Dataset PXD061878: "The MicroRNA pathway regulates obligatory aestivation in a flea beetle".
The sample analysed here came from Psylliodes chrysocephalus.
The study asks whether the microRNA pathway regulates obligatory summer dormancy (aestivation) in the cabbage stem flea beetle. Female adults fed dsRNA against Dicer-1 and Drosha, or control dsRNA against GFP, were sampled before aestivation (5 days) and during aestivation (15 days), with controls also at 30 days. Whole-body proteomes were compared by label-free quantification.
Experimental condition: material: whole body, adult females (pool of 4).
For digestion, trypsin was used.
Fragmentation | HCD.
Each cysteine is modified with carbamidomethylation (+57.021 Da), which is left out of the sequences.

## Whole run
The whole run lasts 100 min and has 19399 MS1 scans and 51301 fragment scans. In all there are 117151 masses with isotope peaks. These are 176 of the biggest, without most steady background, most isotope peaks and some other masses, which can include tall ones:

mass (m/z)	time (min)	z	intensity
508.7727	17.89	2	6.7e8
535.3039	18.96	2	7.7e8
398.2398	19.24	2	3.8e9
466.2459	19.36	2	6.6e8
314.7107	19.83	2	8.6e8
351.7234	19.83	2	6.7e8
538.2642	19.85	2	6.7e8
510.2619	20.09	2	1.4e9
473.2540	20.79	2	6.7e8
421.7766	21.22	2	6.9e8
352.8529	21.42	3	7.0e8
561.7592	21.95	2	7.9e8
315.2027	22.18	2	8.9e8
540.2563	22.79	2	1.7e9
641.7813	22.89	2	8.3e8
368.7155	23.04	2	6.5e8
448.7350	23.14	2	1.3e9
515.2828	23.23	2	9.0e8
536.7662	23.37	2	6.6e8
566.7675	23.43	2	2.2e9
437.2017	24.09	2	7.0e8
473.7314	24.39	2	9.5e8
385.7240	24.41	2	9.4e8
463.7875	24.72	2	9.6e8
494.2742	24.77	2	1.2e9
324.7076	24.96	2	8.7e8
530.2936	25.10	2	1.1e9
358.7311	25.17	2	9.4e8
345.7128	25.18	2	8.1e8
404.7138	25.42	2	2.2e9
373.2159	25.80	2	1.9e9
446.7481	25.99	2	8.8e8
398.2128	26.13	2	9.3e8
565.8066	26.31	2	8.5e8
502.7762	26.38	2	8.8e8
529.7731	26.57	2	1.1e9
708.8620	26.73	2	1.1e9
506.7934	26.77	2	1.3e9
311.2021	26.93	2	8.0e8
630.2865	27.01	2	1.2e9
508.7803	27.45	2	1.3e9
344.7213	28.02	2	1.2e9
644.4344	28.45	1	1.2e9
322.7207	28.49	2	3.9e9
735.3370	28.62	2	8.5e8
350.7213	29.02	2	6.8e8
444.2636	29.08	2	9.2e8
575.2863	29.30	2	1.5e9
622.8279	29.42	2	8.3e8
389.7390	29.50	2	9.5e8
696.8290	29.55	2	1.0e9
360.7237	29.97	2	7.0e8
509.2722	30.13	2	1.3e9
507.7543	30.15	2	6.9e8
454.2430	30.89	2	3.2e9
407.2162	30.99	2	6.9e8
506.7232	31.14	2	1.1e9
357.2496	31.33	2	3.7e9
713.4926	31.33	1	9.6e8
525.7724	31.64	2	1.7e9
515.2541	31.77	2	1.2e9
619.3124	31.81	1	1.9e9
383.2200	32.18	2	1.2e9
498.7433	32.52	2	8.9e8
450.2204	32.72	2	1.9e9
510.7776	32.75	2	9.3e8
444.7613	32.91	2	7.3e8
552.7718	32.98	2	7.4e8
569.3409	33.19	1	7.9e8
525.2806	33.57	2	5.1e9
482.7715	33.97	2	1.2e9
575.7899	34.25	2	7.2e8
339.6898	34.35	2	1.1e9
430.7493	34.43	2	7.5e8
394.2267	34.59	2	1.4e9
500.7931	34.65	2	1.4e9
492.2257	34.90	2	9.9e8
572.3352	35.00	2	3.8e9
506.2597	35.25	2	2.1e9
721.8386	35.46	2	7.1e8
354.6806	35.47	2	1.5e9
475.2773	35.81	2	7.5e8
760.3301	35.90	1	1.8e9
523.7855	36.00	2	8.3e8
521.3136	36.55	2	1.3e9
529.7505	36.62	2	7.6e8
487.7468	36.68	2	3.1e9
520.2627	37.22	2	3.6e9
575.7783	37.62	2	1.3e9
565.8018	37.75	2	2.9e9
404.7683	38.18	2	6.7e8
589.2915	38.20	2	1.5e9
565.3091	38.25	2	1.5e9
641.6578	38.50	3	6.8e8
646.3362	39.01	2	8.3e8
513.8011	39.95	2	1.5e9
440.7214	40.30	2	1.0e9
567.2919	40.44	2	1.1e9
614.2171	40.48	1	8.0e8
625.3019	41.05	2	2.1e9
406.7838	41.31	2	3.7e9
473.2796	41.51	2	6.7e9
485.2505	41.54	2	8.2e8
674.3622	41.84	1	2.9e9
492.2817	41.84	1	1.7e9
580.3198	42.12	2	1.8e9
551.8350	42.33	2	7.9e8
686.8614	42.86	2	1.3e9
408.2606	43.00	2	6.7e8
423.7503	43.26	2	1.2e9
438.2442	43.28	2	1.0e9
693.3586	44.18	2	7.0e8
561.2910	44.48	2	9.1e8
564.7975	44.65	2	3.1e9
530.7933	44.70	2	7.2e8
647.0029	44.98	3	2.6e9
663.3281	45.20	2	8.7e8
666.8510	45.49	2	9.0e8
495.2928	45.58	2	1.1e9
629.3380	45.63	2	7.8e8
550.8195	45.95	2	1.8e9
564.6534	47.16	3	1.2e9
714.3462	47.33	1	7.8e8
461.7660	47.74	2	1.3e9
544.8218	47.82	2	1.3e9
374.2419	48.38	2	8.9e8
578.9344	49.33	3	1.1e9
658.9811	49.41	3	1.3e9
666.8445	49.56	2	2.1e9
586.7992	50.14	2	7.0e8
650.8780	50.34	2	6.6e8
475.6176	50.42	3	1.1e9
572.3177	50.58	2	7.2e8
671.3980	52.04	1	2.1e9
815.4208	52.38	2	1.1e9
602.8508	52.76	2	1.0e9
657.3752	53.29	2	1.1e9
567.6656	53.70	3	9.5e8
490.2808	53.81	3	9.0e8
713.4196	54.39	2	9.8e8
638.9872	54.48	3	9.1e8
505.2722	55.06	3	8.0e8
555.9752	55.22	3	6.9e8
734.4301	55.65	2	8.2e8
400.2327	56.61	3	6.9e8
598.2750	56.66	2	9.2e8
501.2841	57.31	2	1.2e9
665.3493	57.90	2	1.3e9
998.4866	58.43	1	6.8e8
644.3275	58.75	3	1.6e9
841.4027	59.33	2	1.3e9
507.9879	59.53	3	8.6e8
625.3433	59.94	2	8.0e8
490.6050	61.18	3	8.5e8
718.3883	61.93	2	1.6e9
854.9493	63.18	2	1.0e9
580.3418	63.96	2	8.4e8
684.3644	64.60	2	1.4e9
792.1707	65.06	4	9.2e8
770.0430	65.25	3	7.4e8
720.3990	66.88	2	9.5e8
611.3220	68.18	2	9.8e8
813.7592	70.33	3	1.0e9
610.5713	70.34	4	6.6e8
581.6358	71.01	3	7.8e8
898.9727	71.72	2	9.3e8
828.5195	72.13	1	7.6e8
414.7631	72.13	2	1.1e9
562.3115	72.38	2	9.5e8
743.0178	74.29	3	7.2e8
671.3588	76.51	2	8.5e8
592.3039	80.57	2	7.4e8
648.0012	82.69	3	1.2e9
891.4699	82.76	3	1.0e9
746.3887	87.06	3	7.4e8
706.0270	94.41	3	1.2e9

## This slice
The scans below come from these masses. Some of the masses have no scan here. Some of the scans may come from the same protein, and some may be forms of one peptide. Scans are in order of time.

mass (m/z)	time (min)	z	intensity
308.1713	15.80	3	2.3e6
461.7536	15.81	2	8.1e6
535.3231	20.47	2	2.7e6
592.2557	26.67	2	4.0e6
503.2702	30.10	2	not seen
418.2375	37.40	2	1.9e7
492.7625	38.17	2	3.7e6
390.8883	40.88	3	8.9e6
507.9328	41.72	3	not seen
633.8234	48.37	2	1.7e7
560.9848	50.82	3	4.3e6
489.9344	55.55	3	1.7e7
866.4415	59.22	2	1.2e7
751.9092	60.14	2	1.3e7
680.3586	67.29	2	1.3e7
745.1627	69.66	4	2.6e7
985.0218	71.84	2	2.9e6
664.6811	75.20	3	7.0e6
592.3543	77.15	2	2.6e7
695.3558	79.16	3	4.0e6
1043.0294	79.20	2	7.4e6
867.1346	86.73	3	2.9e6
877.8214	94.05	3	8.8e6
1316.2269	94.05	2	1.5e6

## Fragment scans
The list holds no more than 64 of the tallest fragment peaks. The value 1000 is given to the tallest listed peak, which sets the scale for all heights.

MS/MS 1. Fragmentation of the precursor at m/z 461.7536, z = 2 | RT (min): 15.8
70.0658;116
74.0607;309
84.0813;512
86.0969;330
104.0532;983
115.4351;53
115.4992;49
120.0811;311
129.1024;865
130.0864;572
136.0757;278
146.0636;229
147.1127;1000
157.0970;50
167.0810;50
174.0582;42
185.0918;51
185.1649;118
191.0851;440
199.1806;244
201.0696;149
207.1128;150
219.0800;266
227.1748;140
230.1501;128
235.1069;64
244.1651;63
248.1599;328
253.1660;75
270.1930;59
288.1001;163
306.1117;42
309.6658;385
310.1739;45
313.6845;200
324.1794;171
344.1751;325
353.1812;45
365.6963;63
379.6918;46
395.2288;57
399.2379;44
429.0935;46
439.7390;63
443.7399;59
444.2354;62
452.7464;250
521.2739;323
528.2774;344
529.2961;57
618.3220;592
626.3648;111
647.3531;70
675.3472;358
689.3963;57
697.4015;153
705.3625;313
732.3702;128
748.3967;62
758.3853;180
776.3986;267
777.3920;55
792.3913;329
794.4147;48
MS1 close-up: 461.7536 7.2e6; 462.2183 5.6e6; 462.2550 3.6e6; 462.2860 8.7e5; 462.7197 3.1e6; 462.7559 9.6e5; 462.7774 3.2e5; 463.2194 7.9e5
Peak labels:
  147.1127 y1
  270.1930 b2
  399.2379 b3
  647.3531 b5
  324.1794 b5^2
  776.3986 b6
  129.1024 y1-H2O
  130.0864 y1-NH3
  748.3967 y6-H2O
  253.1660 b2-NH3
  758.3853 b6-H2O
  379.6918 b6-H2O^2
  452.7464 p-H2O^2
  74.0607 Imm-T
  84.0813 Imm-K-NH3
  86.0969 Imm-L/I
  120.0811 Imm-F
Ranking:
1) RLETFEK: unlikely

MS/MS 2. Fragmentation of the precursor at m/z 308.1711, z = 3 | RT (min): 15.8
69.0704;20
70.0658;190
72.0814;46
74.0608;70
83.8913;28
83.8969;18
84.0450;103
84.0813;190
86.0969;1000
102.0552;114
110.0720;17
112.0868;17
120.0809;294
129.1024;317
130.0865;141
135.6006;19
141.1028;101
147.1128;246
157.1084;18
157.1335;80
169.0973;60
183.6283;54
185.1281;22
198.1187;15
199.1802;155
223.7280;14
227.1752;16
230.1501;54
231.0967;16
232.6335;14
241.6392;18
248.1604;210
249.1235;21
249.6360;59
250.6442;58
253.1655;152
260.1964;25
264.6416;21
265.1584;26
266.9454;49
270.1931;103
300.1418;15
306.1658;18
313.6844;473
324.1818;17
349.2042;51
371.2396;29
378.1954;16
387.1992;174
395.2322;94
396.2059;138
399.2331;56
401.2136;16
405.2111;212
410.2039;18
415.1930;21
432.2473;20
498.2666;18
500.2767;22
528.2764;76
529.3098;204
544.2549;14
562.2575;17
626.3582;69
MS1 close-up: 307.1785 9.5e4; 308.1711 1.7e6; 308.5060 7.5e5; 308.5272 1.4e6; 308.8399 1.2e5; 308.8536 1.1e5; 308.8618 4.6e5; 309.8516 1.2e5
Peak labels:
  147.1128 y1
  74.0608 y1^2
  270.1931 b2
  135.6006 b2^2
  399.2331 b3
  500.2767 b4
  250.6442 b4^2
  324.1818 b5^2
  129.1024 y1-H2O
  130.0865 y1-NH3
  405.2111 y3-H2O
  253.1655 b2-NH3
  241.6392 b4-H2O^2
  371.2396 a3
  231.0967 int ET
  249.1235 int TF
  84.0450 Imm-E-H2O
  84.0813 Imm-K-NH3
  86.0969 Imm-L/I
  102.0552 Imm-E
  112.0868 Imm-R-NH3
  120.0809 Imm-F
Ranking:
1) RLETFEK: possible

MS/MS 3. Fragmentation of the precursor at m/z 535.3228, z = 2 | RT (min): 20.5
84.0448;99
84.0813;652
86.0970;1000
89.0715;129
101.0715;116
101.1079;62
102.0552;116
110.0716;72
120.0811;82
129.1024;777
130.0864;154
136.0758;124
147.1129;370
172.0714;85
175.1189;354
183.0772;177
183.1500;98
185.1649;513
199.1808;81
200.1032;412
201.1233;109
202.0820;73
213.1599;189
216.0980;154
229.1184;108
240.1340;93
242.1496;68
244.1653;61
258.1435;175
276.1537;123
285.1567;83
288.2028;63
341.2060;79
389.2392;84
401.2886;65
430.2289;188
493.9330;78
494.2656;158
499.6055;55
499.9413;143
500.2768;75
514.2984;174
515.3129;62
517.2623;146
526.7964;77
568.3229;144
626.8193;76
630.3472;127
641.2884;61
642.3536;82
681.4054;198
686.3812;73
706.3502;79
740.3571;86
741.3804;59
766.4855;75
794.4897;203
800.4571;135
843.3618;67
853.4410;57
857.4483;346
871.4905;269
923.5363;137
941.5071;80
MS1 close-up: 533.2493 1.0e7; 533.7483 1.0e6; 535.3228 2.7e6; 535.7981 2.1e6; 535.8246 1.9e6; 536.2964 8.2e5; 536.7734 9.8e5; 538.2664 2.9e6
Peak labels:
  147.1129 y1
  276.1537 y2
  389.2392 y3
  568.3229 b5
  681.4054 b6
  341.2060 b6^2
  794.4897 b7
  923.5363 b8
  129.1024 y1-H2O
  130.0864 y1-NH3
  258.1435 y2-H2O
  84.0448 Imm-E-H2O
  84.0813 Imm-K-NH3
  86.0970 Imm-L/I
  101.1079 Imm-K
  102.0552 Imm-E
Ranking:
1) RPSNLLLEK: confident
Likely interfering peptide: AQAGIISPEGK (2+, m/z 535.79): b2 200.1032, y4 430.2289, y5 517.2623, y6 630.3472, y8 800.4571, y9 871.4905

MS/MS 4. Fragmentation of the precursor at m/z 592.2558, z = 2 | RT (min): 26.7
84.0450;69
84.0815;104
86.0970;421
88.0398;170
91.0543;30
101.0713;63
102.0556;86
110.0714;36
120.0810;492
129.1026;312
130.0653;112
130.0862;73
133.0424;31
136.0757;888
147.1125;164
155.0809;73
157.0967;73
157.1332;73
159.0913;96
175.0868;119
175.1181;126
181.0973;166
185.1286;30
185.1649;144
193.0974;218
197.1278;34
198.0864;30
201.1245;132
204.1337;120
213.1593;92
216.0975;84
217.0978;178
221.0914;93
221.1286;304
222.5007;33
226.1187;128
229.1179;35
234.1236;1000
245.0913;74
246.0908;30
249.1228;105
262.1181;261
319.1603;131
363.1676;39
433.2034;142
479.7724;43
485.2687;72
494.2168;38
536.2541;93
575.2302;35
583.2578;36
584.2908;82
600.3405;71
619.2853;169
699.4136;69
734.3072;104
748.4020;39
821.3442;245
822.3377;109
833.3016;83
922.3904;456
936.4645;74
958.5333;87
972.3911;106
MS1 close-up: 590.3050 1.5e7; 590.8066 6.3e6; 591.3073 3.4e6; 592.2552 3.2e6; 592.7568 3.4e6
Peak labels:
  147.1125 y1
  204.1337 y2
  319.1603 y3
  433.2034 y4
  619.2853 y5
  734.3072 y6
  821.3442 y7
  922.3904 y8
  262.1181 b2
  363.1676 b3
  129.1026 y1-H2O
  130.0862 y1-NH3
  245.0913 b2-NH3
  234.1236 a2
  84.0815 Imm-K-NH3
  88.0398 Imm-D
  120.0810 Imm-F
  159.0913 Imm-W
Ranking:
1) NFTSDWNDGK: confident

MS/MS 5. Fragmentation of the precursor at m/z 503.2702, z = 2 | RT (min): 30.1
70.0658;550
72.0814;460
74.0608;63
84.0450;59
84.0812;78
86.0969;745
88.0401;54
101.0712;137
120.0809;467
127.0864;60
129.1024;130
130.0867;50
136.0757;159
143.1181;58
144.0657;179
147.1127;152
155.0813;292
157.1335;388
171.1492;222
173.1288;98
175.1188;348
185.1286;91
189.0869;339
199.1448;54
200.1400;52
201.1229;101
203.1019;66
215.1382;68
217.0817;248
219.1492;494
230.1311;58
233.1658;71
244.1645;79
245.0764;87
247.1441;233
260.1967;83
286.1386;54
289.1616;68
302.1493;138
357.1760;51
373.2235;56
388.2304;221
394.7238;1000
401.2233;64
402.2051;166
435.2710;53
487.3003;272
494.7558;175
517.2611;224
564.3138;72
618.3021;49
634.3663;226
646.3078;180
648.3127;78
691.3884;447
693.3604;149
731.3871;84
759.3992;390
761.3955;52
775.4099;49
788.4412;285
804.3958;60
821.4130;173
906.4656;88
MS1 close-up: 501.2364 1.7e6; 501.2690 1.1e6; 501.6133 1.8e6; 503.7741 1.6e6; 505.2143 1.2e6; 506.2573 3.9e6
Peak labels:
  175.1188 y1
  435.2710 y3
  564.3138 y4
  693.3604 y5
  821.4130 y6
  185.1286 b2
  804.3958 y6-NH3
  402.2051 y6-H2O^2
  157.1335 a2
  494.7558 p-NH3^2
  84.0450 Imm-E-H2O
  86.0969 Imm-L/I
  101.0712 Imm-Q
  120.0809 Imm-F
Ranking:
1) AIQEEFIR: probable

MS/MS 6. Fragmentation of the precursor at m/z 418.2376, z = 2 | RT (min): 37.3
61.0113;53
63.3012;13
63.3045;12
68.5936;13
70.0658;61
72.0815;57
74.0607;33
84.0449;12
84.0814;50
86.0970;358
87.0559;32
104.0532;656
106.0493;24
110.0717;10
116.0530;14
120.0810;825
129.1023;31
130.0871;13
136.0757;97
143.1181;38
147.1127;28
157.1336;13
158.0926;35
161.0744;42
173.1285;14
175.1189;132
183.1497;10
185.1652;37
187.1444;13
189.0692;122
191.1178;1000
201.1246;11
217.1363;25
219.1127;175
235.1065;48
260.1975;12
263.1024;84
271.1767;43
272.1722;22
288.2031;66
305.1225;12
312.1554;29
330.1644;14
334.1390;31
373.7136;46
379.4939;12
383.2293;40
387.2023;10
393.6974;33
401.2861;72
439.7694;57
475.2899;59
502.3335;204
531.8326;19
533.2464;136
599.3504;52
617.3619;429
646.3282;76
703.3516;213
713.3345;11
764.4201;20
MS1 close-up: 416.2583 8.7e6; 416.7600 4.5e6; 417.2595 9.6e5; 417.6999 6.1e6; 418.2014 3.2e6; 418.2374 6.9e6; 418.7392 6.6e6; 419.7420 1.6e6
Peak labels:
  175.1189 y1
  288.2031 y2
  401.2861 y3
  502.3335 y4
  617.3619 y5
  219.1127 b2
  334.1390 b3
  158.0926 y1-NH3
  271.1767 y2-NH3
  599.3504 y5-H2O
  373.7136 y6-H2O^2
  191.1178 a2
  235.1065 int FD-CO
  263.1024 int FD
  312.1554 int DTL-H2O
  330.1644 int DTL
  74.0607 Imm-T
  86.0970 Imm-L/I
  120.0810 Imm-F
Ranking:
1) AFDTLLR: confident

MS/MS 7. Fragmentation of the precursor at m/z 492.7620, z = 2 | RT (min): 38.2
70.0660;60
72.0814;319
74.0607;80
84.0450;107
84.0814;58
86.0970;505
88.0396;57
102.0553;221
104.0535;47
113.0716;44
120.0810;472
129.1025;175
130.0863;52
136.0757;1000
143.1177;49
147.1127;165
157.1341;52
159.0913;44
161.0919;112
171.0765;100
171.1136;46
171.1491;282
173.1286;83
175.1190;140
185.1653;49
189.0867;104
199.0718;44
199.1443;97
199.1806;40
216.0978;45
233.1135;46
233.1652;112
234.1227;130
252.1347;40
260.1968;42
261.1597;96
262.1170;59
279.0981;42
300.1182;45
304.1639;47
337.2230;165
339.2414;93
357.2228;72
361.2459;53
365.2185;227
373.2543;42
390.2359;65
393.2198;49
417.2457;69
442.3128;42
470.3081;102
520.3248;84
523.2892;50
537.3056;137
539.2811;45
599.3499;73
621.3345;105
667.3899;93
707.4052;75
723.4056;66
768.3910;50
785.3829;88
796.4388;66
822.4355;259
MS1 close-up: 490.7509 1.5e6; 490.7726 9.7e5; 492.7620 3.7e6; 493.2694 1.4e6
Peak labels:
  175.1190 y1
  373.2543 y3
  520.3248 y4
  667.3899 y5
  796.4388 y6
  189.0867 b2
  171.0765 b2-H2O
  300.1182 b3-H2O
  74.0607 a1
  161.0919 a2
  72.0814 Imm-V
  84.0450 Imm-E-H2O
  102.0553 Imm-E
  120.0810 Imm-F
Ranking:
1) TSEFFVVR: probable

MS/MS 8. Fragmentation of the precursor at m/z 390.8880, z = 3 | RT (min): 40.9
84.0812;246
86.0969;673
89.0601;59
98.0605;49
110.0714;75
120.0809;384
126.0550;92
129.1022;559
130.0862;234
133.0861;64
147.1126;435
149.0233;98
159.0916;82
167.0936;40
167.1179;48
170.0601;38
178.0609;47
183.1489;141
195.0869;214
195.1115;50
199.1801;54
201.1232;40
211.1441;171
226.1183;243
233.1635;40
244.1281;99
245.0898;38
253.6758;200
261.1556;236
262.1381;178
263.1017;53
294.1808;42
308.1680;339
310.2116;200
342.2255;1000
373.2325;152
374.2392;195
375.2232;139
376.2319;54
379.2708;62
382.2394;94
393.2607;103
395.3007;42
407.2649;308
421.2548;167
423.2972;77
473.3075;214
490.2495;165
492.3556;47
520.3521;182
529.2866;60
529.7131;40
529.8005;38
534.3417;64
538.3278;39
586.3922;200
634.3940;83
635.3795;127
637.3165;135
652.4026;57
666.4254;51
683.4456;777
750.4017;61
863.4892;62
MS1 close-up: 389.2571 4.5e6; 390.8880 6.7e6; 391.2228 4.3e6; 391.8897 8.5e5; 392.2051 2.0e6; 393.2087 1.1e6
Peak labels:
  147.1126 y1
  262.1381 y2
  375.2232 y3
  490.2495 y4
  637.3165 y5
  750.4017 y6
  863.4892 y7
  529.2866 y9^2
  308.1680 b3
  421.2548 b4
  534.3417 b5
  129.1022 y1-H2O
  130.0862 y1-NH3
  244.1281 y2-H2O
  393.2607 a4
  84.0812 Imm-K-NH3
  86.0969 Imm-L/I
  110.0714 Imm-H
  120.0809 Imm-F
Ranking:
1) LGHIIFDLDK: confident

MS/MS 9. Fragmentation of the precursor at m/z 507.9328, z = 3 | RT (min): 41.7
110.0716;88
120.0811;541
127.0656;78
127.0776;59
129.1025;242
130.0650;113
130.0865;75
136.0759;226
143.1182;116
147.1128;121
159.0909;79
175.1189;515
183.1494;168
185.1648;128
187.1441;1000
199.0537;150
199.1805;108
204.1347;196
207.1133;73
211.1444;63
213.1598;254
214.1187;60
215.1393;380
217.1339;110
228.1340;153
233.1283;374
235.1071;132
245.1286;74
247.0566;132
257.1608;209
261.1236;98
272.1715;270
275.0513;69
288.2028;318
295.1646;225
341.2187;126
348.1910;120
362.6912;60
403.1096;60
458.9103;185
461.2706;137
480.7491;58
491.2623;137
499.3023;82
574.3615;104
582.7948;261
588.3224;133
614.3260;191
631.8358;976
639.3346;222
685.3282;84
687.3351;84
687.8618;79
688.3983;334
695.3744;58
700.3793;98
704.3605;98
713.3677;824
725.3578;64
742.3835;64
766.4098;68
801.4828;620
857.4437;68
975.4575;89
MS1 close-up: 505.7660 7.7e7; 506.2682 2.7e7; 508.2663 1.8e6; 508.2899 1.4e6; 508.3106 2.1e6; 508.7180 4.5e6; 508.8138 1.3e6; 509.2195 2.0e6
Peak labels:
  147.1128 y1
  204.1347 y2
  695.3744 y6
  348.1910 y6^2
  766.4098 y7
  480.7491 y9^2
  582.7948 y11^2
  639.3346 y12^2
  687.8618 y13^2
  458.9103 y13^3
  245.1286 b2
  129.1025 y1-H2O
  130.0865 y1-NH3
  217.1339 a2
  110.0716 Imm-H
  120.0811 Imm-F
  136.0759 Imm-Y
Ranking:
1) FPLGFGHATNYIGK: confident

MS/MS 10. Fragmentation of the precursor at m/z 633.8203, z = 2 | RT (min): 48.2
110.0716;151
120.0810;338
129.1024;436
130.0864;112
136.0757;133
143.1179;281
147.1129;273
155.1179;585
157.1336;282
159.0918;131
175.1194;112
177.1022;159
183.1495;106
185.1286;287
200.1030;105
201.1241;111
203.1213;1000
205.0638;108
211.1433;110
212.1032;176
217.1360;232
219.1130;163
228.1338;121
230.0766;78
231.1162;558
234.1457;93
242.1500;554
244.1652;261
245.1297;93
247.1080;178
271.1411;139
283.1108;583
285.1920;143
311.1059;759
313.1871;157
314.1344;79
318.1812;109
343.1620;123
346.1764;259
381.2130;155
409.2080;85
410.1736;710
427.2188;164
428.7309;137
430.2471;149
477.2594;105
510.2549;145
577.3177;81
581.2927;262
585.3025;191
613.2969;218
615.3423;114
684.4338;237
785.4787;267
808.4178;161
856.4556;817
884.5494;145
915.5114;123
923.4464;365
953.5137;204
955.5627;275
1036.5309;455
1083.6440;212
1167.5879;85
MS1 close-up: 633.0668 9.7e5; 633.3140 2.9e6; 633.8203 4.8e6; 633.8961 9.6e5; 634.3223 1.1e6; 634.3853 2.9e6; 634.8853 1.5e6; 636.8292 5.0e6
Peak labels:
  147.1129 y1
  234.1457 y2
  381.2130 y3
  510.2549 y4
  581.2927 y5
  808.4178 y7
  923.4464 y8
  1036.5309 y9
  231.1162 b2
  129.1024 y1-H2O
  130.0864 y1-NH3
  203.1213 a2
  343.1620 int IDN
  120.0810 Imm-F
Ranking:
1) VMIDNIAEFSK: probable
Likely interfering peptide: IAGAAVTPIVDLK (2+, m/z 634.38): b2 185.1286, b3 242.1500, b4 313.1871, y6 684.4338, y7 785.4787, y8 884.5494, y11 1083.6440

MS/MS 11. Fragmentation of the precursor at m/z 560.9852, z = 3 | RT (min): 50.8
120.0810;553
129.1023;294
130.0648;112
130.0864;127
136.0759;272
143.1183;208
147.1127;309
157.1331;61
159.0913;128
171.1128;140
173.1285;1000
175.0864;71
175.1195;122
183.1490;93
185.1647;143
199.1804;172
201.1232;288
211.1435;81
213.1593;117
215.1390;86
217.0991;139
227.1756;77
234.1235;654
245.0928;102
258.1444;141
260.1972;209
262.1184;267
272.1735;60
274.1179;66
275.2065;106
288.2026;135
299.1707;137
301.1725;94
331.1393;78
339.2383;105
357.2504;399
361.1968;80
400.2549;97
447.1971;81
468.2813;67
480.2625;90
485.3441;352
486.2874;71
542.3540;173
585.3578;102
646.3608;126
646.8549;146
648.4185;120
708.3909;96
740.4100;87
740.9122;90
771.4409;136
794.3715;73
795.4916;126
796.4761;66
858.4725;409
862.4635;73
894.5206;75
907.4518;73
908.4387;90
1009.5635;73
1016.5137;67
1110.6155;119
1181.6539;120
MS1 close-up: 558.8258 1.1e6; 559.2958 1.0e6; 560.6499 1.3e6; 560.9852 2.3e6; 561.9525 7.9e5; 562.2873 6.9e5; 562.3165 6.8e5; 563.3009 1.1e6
Peak labels:
  147.1127 y1
  275.2065 y2
  485.3441 y4
  1009.5635 y8
  1110.6155 y9
  1181.6539 y10
  740.4100 y13^2
  201.1232 b2
  258.1444 b3
  129.1023 y1-H2O
  130.0864 y1-NH3
  646.3608 y11-H2O^2
  646.8549 y11-NH3^2
  173.1285 a2
  299.1707 int GLQ
  339.2383 int PIK
  120.0810 Imm-F
  136.0759 Imm-Y
  740.9122 y13^2 13C
Ranking:
1) SLGLQATDVFYPIKK as its M+1 isotope: confident

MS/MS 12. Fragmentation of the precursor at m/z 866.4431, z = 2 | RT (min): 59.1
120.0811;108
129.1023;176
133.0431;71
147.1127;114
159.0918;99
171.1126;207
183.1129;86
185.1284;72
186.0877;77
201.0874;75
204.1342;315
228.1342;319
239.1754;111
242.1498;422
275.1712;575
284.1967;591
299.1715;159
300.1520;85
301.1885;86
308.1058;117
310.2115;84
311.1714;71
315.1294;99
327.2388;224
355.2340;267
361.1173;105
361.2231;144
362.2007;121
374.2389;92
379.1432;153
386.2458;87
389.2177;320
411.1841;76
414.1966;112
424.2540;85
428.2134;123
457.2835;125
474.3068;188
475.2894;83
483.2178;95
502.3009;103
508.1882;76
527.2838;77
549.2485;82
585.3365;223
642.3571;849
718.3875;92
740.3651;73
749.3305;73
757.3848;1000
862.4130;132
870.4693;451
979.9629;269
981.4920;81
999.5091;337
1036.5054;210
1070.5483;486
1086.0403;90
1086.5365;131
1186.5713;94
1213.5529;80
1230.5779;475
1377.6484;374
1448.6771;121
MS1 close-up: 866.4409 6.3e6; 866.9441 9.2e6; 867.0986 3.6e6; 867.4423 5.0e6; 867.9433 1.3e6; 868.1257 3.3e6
Peak labels: no ion series assigned
Ranking: none found

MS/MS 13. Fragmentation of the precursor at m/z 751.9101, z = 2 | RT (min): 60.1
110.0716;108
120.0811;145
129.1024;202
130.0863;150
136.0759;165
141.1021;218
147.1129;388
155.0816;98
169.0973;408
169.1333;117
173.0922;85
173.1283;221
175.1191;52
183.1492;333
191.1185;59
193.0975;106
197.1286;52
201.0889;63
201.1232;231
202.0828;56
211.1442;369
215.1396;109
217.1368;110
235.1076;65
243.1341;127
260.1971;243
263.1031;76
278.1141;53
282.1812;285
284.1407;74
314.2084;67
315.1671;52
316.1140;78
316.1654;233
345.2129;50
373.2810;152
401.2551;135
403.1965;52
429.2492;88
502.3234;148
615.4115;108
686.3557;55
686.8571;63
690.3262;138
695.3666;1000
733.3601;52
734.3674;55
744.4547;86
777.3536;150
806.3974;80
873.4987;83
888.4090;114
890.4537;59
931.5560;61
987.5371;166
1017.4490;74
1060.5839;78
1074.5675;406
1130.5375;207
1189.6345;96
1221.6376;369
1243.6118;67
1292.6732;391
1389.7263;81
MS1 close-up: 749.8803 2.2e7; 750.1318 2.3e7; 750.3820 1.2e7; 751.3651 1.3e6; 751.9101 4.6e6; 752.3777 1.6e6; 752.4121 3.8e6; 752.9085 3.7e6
Peak labels:
  147.1129 y1
  260.1971 y2
  373.2810 y3
  502.3234 y4
  615.4115 y5
  744.4547 y6
  873.4987 y7
  987.5371 y8
  1074.5675 y9
  1221.6376 y10
  1292.6732 y11
  1389.7263 y12
  695.3666 y12^2
  211.1442 b2
  282.1812 b3
  429.2492 b4
  888.4090 b8
  1130.5375 b10
  1243.6118 b11
  129.1024 y1-H2O
  130.0863 y1-NH3
  686.3557 y12-H2O^2
  686.8571 y12-NH3^2
  183.1492 a2
  401.2551 a4
  141.1021 int PA-CO
  169.0973 int PA
  202.0828 int SN
  215.1396 int EI-CO
  235.1076 int FS
  243.1341 int EI
  316.1654 int PAF
  403.1965 int PAFS
  120.0811 Imm-F
Ranking:
1) LPAFSNEEIELIK: confident

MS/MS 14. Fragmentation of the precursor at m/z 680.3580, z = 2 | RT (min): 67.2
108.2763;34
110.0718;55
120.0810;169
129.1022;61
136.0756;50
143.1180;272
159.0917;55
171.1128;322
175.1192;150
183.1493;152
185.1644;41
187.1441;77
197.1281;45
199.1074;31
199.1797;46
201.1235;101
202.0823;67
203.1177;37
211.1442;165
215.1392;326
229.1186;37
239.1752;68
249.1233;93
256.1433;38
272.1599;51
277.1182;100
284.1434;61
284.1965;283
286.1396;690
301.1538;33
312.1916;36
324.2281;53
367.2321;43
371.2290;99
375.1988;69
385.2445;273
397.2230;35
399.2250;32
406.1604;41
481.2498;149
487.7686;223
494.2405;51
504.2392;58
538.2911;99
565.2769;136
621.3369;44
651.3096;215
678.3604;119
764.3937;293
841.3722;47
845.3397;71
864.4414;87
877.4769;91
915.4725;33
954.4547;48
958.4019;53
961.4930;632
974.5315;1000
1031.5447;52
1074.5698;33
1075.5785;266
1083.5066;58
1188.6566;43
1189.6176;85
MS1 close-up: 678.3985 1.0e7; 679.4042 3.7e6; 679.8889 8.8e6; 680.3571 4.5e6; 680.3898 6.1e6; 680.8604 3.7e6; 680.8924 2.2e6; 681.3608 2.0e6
Peak labels:
  175.1192 y1
  494.2405 y4
  565.2769 y5
  678.3604 y6
  864.4414 y7
  961.4930 y8
  481.2498 y8^2
  1074.5698 y9
  171.1128 b2
  286.1396 b3
  399.2250 b4
  143.1180 a2
  371.2290 a4
  272.1599 int LAS
  397.2230 int LPW
  159.0917 Imm-W
Ranking:
1) VADLPWLASMTR: confident
Likely interfering peptide: GLITPIIFEAER (2+, m/z 679.89): b3 284.1965, y3 375.1988, b4 385.2445, y4 504.2392, y5 651.3096, y6 764.3937, y7 877.4769, y8 974.5315, y9 1075.5785, y10 1188.6566

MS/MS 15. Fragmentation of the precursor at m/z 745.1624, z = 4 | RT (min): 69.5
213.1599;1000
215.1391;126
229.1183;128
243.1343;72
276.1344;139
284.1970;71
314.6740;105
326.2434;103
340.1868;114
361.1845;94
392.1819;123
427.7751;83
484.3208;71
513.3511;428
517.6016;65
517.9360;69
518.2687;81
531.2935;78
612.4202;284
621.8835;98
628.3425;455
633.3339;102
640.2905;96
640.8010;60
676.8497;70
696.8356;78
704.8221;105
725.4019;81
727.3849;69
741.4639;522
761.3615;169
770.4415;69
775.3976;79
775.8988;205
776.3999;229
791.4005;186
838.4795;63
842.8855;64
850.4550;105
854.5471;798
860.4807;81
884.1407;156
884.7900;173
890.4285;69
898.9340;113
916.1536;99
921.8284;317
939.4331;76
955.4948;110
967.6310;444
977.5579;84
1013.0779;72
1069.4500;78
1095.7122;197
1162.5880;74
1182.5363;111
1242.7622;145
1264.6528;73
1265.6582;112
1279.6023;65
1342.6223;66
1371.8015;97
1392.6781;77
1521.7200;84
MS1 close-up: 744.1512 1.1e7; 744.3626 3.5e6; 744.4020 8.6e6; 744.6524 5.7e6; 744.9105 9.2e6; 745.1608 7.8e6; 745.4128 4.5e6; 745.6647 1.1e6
Peak labels: no ion series assigned
Ranking: not identified

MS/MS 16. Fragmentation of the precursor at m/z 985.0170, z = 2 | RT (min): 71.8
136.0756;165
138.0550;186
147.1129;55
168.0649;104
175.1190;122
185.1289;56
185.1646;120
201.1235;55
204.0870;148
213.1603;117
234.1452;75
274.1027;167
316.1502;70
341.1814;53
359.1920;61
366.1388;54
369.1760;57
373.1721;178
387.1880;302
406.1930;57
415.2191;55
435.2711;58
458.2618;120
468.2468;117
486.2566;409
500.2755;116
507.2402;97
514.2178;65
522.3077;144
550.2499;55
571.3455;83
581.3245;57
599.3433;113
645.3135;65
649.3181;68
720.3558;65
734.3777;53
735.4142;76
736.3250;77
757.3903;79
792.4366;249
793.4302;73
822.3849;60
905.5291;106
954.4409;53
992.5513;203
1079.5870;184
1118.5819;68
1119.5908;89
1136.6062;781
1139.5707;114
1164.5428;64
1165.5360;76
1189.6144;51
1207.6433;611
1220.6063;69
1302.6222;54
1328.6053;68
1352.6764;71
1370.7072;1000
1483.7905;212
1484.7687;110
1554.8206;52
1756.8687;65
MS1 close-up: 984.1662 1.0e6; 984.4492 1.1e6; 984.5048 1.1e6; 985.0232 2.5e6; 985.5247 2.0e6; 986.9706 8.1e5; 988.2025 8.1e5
Peak labels:
  175.1190 y1
  435.2711 y3
  522.3077 y4
  735.4142 y6
  792.4366 y7
  905.5291 y8
  992.5513 y9
  1079.5870 y10
  1136.6062 y11
  1207.6433 y12
  1370.7072 y13
  1483.7905 y14
  1554.8206 y15
  213.1603 b2
  415.2191 b4
  486.2566 b5
  599.3433 b6
  468.2468 b5-H2O
  581.3245 b6-H2O
  185.1646 a2
  458.2618 a5
  571.3455 a6
  185.1289 int AI
  201.1235 int LS
  274.1027 int SDA
  316.1502 int LSD
  387.1880 int LSDA
  136.0756 Imm-Y
Ranking:
1) VLSDAIYAGSSLGNVSFLR: probable

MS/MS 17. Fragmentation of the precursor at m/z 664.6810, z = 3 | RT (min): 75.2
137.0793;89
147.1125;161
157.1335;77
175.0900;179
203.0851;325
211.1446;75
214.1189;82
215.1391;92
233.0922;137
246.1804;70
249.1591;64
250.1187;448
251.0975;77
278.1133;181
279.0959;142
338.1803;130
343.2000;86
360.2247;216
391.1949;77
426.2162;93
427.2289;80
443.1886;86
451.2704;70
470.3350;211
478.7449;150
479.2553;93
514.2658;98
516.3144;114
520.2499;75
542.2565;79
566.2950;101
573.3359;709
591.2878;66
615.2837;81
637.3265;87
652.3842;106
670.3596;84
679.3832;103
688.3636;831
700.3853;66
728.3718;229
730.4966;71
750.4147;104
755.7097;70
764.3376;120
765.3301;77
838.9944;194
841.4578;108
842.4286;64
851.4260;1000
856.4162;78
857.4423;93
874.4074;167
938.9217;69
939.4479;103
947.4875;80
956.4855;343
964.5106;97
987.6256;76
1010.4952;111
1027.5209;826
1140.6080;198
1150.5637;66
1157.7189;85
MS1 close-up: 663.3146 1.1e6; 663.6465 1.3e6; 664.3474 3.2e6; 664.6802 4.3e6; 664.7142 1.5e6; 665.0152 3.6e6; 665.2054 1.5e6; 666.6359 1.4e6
Peak labels:
  147.1125 y1
  246.1804 y2
  360.2247 y3
  516.3144 y5
  573.3359 y6
  688.3636 y7
  851.4260 y8
  426.2162 y8^2
  964.5106 y9
  1150.5637 y11
  278.1133 b2
  391.1949 b3
  615.2837 b5
  728.3718 b6
  841.4578 b7
  956.4855 b8
  478.7449 b8^2
  1027.5209 b9
  514.2658 b9^2
  1140.6080 b10
  343.2000 y3-NH3
  947.4875 y9-NH3
  939.4479 b8-NH3
  1010.4952 b9-NH3
  250.1187 a2
  214.1189 int VN
  279.0959 int YD
  338.1803 int LSH
Ranking:
1) NYLSHLLDAIYDGGVNVK as its M+1 isotope: confident

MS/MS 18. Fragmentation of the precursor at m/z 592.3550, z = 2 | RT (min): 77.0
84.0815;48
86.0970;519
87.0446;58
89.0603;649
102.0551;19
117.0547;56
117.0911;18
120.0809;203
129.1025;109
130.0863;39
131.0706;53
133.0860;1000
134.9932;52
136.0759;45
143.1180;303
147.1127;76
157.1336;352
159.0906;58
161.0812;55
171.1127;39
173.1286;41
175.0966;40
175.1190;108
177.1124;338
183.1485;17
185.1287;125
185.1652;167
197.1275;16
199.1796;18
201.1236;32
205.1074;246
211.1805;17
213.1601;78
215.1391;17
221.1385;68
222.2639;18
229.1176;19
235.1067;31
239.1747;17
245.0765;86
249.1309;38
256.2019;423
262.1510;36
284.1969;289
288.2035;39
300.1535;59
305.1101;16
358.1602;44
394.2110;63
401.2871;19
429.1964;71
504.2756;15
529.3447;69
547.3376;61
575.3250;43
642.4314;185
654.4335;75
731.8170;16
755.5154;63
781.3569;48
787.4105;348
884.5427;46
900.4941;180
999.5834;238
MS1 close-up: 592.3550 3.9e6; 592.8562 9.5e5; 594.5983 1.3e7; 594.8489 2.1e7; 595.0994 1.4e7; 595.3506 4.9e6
Peak labels:
  175.1190 y1
  288.2035 y2
  401.2871 y3
  529.3447 y4
  642.4314 y5
  755.5154 y6
  999.5834 y8
  185.1287 b2
  300.1535 b3
  429.1964 b4
  157.1336 a2
  358.1602 int IDE
  86.0970 Imm-L/I
  102.0551 Imm-E
Ranking:
1) AIDEILQLLR: confident

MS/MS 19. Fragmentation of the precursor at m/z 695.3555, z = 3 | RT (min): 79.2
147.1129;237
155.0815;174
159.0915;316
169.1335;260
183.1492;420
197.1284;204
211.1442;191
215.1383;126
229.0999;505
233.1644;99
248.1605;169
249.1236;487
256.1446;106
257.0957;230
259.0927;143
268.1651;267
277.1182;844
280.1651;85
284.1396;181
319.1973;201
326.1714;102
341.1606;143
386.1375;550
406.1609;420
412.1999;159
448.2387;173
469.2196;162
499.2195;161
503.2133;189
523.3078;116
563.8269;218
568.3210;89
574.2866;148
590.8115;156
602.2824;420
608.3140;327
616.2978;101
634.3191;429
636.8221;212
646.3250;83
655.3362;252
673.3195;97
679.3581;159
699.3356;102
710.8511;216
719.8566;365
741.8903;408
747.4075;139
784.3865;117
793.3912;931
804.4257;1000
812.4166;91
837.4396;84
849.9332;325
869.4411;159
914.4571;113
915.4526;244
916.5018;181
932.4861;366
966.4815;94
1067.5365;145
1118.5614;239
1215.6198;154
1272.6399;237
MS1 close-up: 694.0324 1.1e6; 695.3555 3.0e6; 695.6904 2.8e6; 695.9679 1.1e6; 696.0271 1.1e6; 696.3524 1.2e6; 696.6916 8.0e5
Peak labels:
  147.1129 y1
  248.1605 y2
  319.1973 y3
  448.2387 y4
  634.3191 y5
  747.4075 y6
  804.4257 y7
  932.4861 y8
  1118.5614 y9
  1215.6198 y10
  608.3140 y10^2
  1272.6399 y11
  636.8221 y11^2
  741.8903 y13^2
  277.1182 b2
  406.1609 b3
  503.2133 b4
  602.2824 b5
  699.3356 b6
  812.4166 b7
  869.4411 b8
  915.4526 y8-NH3
  249.1236 a2
  574.2866 a5
  155.0815 int GP
  169.1335 int PV-CO
  183.1492 int PI-CO
  197.1284 int PV
  211.1442 int PI
  256.1446 int PW-CO
  259.0927 int EE
  268.1651 int PIG
  284.1396 int PW
  326.1714 int EPV
  341.1606 int GPW
  412.1999 int PWQ
  469.2196 int GPWQ
  679.3581 int PIGPWQ
  159.0915 Imm-W
Ranking:
1) FEEPVPIGPWQGIWEATK: confident

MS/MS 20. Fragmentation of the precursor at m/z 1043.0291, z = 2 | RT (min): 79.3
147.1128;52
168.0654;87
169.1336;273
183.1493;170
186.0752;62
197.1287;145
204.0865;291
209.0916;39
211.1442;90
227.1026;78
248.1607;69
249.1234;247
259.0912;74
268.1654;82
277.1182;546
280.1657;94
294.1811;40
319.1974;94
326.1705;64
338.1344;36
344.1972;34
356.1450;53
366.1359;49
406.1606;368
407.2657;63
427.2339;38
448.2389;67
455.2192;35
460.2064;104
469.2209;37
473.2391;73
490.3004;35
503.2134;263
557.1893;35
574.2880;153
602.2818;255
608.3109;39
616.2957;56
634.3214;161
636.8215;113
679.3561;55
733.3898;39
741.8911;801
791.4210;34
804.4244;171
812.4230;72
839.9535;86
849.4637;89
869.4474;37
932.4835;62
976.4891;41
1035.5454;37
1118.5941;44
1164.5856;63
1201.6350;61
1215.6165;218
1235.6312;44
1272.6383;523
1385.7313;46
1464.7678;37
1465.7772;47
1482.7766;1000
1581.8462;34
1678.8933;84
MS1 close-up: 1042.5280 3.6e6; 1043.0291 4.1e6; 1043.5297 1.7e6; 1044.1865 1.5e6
Peak labels:
  147.1128 y1
  248.1607 y2
  319.1974 y3
  448.2389 y4
  634.3214 y5
  804.4244 y7
  932.4835 y8
  1215.6165 y10
  608.3109 y10^2
  1272.6383 y11
  636.8215 y11^2
  1385.7313 y12
  1482.7766 y13
  741.8911 y13^2
  1581.8462 y14
  791.4210 y14^2
  1678.8933 y15
  839.9535 y15^2
  277.1182 b2
  406.1606 b3
  503.2134 b4
  602.2818 b5
  812.4230 b7
  869.4474 b8
  1464.7678 y13-H2O
  249.1234 a2
  574.2880 a5
  169.1336 int PV-CO
  183.1493 int PI-CO
  197.1287 int PV
  209.0916 int EP-H2O
  211.1442 int PI
  227.1026 int EP
  259.0912 int EE
  268.1654 int PIG
  294.1811 int PVP
  326.1705 int EPV
  338.1344 int EEP-H2O
  356.1450 int EEP
  407.2657 int PVPI
  469.2209 int GPWQ
  679.3561 int PIGPWQ
  1465.7772 y13-H2O 13C
Ranking:
1) FEEPVPIGPWQGIWEATK as its M+1 isotope: confident

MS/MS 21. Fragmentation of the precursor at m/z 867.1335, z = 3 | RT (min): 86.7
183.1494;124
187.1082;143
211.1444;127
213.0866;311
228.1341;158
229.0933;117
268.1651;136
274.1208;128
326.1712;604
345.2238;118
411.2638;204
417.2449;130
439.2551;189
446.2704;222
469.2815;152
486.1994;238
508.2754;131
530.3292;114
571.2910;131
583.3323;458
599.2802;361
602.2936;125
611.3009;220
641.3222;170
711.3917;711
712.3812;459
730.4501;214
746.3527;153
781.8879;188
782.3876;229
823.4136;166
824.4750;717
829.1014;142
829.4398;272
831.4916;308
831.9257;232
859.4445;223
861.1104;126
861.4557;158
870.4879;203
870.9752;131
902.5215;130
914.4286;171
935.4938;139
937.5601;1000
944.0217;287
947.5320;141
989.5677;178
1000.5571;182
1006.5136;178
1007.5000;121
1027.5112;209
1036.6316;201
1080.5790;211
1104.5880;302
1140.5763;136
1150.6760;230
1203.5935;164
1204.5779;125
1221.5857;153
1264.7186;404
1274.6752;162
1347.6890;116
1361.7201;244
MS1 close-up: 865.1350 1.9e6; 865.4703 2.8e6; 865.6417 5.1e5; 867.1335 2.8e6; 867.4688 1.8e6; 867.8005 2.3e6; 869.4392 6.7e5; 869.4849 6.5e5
Peak labels:
  345.2238 y3
  446.2704 y4
  583.3323 y5
  711.3917 y6
  824.4750 y7
  937.5601 y8
  469.2815 y8^2
  1036.6316 y9
  1150.6760 y10
  1264.7186 y11
  870.4879 y15^2
  944.0217 y16^2
  1000.5571 y17^2
  1080.5790 y18^2
  211.1444 b2
  326.1712 b3
  439.2551 b4
  599.2802 b5
  712.3812 b6
  859.4445 b7
  1006.5136 b8
  1221.5857 b10
  935.4938 y16-NH3^2
  1203.5935 b10-H2O
  1204.5779 b10-NH3
  183.1494 a2
  411.2638 a4
  571.2910 a5
  861.1104 p-NH3^3
  213.0866 int PD
  228.1341 int LN
  229.0933 int NN
  274.1208 int LC
  486.1994 int PDLC
  746.3527 int PDLCIF
Ranking:
1) LPDLCIFFNTLNNVLIQHTAVR as its M+1 isotope: probable
2) PLDLCIFFNTLNNVLIQHTAVR as its M+1 isotope: unlikely

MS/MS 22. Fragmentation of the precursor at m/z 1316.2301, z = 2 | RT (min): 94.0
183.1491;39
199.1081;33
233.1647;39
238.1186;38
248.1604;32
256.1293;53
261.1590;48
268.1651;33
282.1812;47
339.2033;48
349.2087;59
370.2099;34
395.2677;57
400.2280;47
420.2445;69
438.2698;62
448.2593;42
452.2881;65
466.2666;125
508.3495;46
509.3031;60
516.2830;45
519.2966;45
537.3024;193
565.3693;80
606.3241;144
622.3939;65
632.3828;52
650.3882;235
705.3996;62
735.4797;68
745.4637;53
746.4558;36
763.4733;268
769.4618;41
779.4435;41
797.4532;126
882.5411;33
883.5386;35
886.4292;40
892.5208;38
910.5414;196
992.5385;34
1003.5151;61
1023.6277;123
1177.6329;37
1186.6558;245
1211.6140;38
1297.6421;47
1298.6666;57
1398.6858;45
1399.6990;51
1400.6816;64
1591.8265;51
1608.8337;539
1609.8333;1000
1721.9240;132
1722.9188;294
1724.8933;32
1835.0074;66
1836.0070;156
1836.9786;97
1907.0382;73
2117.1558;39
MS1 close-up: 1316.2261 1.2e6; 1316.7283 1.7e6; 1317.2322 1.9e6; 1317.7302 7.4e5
Peak labels:
  248.1604 y2
  349.2087 y3
  420.2445 y4
  606.3241 y5
  705.3996 y6
  992.5385 y9
  1297.6421 y12
  1398.6858 y13
  1608.8337 y15
  1721.9240 y16
  1835.0074 y17
  261.1590 b2
  516.2830 b5
  797.4532 b8
  910.5414 b9
  1023.6277 b10
  1591.8265 y15-NH3
  1177.6329 y23-NH3^2
  779.4435 b8-H2O
  892.5208 b9-H2O
  233.1647 a2
  769.4618 a8
  882.5411 a9
  238.1186 int PTG-H2O
  256.1293 int PTG
  268.1651 int GPL
  282.1812 int PLA
  339.2033 int GPLA
  395.2677 int PLAL
  466.2666 int PTGPL
  508.3495 int PLALL
  537.3024 int PTGPLA
  883.5386 a9 13C
  1399.6990 y13 13C
  1609.8333 y15 13C
Ranking:
1) FLPTGPLALLPLTSSMSSLVWATTK: confident

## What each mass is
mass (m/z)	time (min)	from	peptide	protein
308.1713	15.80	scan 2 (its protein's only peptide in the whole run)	RLETFEK (uncertain)	Uncharacterized protein (A0A9P0CPB7), if the peptide is right (rests on one peptide)
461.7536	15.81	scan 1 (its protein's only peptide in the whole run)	RLETFEK (only a guess)	Uncharacterized protein (A0A9P0CPB7), if the peptide is right (rests on one peptide)
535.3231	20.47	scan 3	RPSNLLLEK	Carboxylic ester hydrolase (A0A9P0CE28)
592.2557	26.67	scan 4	NFTSDWNDGK	Calponin-homology (CH) domain-containing protein (A0A9P0G9X0)
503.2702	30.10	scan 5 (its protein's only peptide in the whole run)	AIQEEFIR	RING finger protein 17 (A0A9P0D9P1) (rests on one peptide)
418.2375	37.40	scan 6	AFDTLLR	coq6
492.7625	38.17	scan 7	TSEFFVVR	MIP18 family-like domain-containing protein (A0A9P0D0W6)
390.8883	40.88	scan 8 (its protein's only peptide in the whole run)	LGHIIFDLDK	Small ribosomal subunit protein uS2m (A0A9P0D1H3) (rests on one peptide)
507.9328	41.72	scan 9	FPLGFGHATNYIGK	coq6
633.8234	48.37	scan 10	VMIDNIAEFSK	beta-glucosidase (A0A9P0CY18)
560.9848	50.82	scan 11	SLGLQATDVFYPIKK as its M+1 isotope	coq6
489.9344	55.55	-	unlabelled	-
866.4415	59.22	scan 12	unlabelled	-
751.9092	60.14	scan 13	LPAFSNEEIELIK	beta-glucosidase (A0A9P0CY18)
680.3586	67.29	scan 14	VADLPWLASMTR	Carboxylic ester hydrolase (A0A9P0CE28)
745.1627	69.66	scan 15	unlabelled	-
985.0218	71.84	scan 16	VLSDAIYAGSSLGNVSFLR	coq6
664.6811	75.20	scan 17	NYLSHLLDAIYDGGVNVK as its M+1 isotope	beta-glucosidase (A0A9P0CY18)
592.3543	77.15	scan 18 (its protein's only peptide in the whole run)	AIDEILQLLR	ABC transporter domain-containing protein (A0A9P0GAL3) (rests on one peptide)
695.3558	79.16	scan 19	FEEPVPIGPWQGIWEATK	Carboxylic ester hydrolase (A0A9P0CE28)
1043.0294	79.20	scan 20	FEEPVPIGPWQGIWEATK as its M+1 isotope	Carboxylic ester hydrolase (A0A9P0CE28)
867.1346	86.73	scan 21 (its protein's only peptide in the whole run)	LPDLCIFFNTLNNVLIQHTAVR as its M+1 isotope	Small ribosomal subunit protein uS2m (A0A9P0D1H3) (rests on one peptide)
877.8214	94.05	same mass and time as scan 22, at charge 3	FLPTGPLALLPLTSSMSSLVWATTK	coq6
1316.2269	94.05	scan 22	FLPTGPLALLPLTSSMSSLVWATTK	coq6

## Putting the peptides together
- Scans 3, 14, 19 and 20: 3 peptides of Carboxylic ester hydrolase (PSYICH_LOCUS1769, A0A9P0CE28). These scans cover residues 60-77, 269-277 and 318-329 of its 548 residues.
- Scans 6, 9, 11, 16 and 22: 5 peptides of Ubiquinone biosynthesis monooxygenase COQ6, mitochondrial (coq6, A0A9P0D5J3). These scans cover residues 248-272, 310-316, 341-354, 387-405 and 441-455 of its 463 residues.
- Scans 8 and 21: 2 peptides of Small ribosomal subunit protein uS2m (PSYICH_LOCUS9292, A0A9P0D1H3). These scans cover residues 85-94 and 163-184 of its 249 residues.
- Scans 10, 13 and 17: 3 peptides of beta-glucosidase (PSYICH_LOCUS11115, A0A9P0CY18). These scans cover residues 296-306, 315-327 and 425-442 of its 500 residues.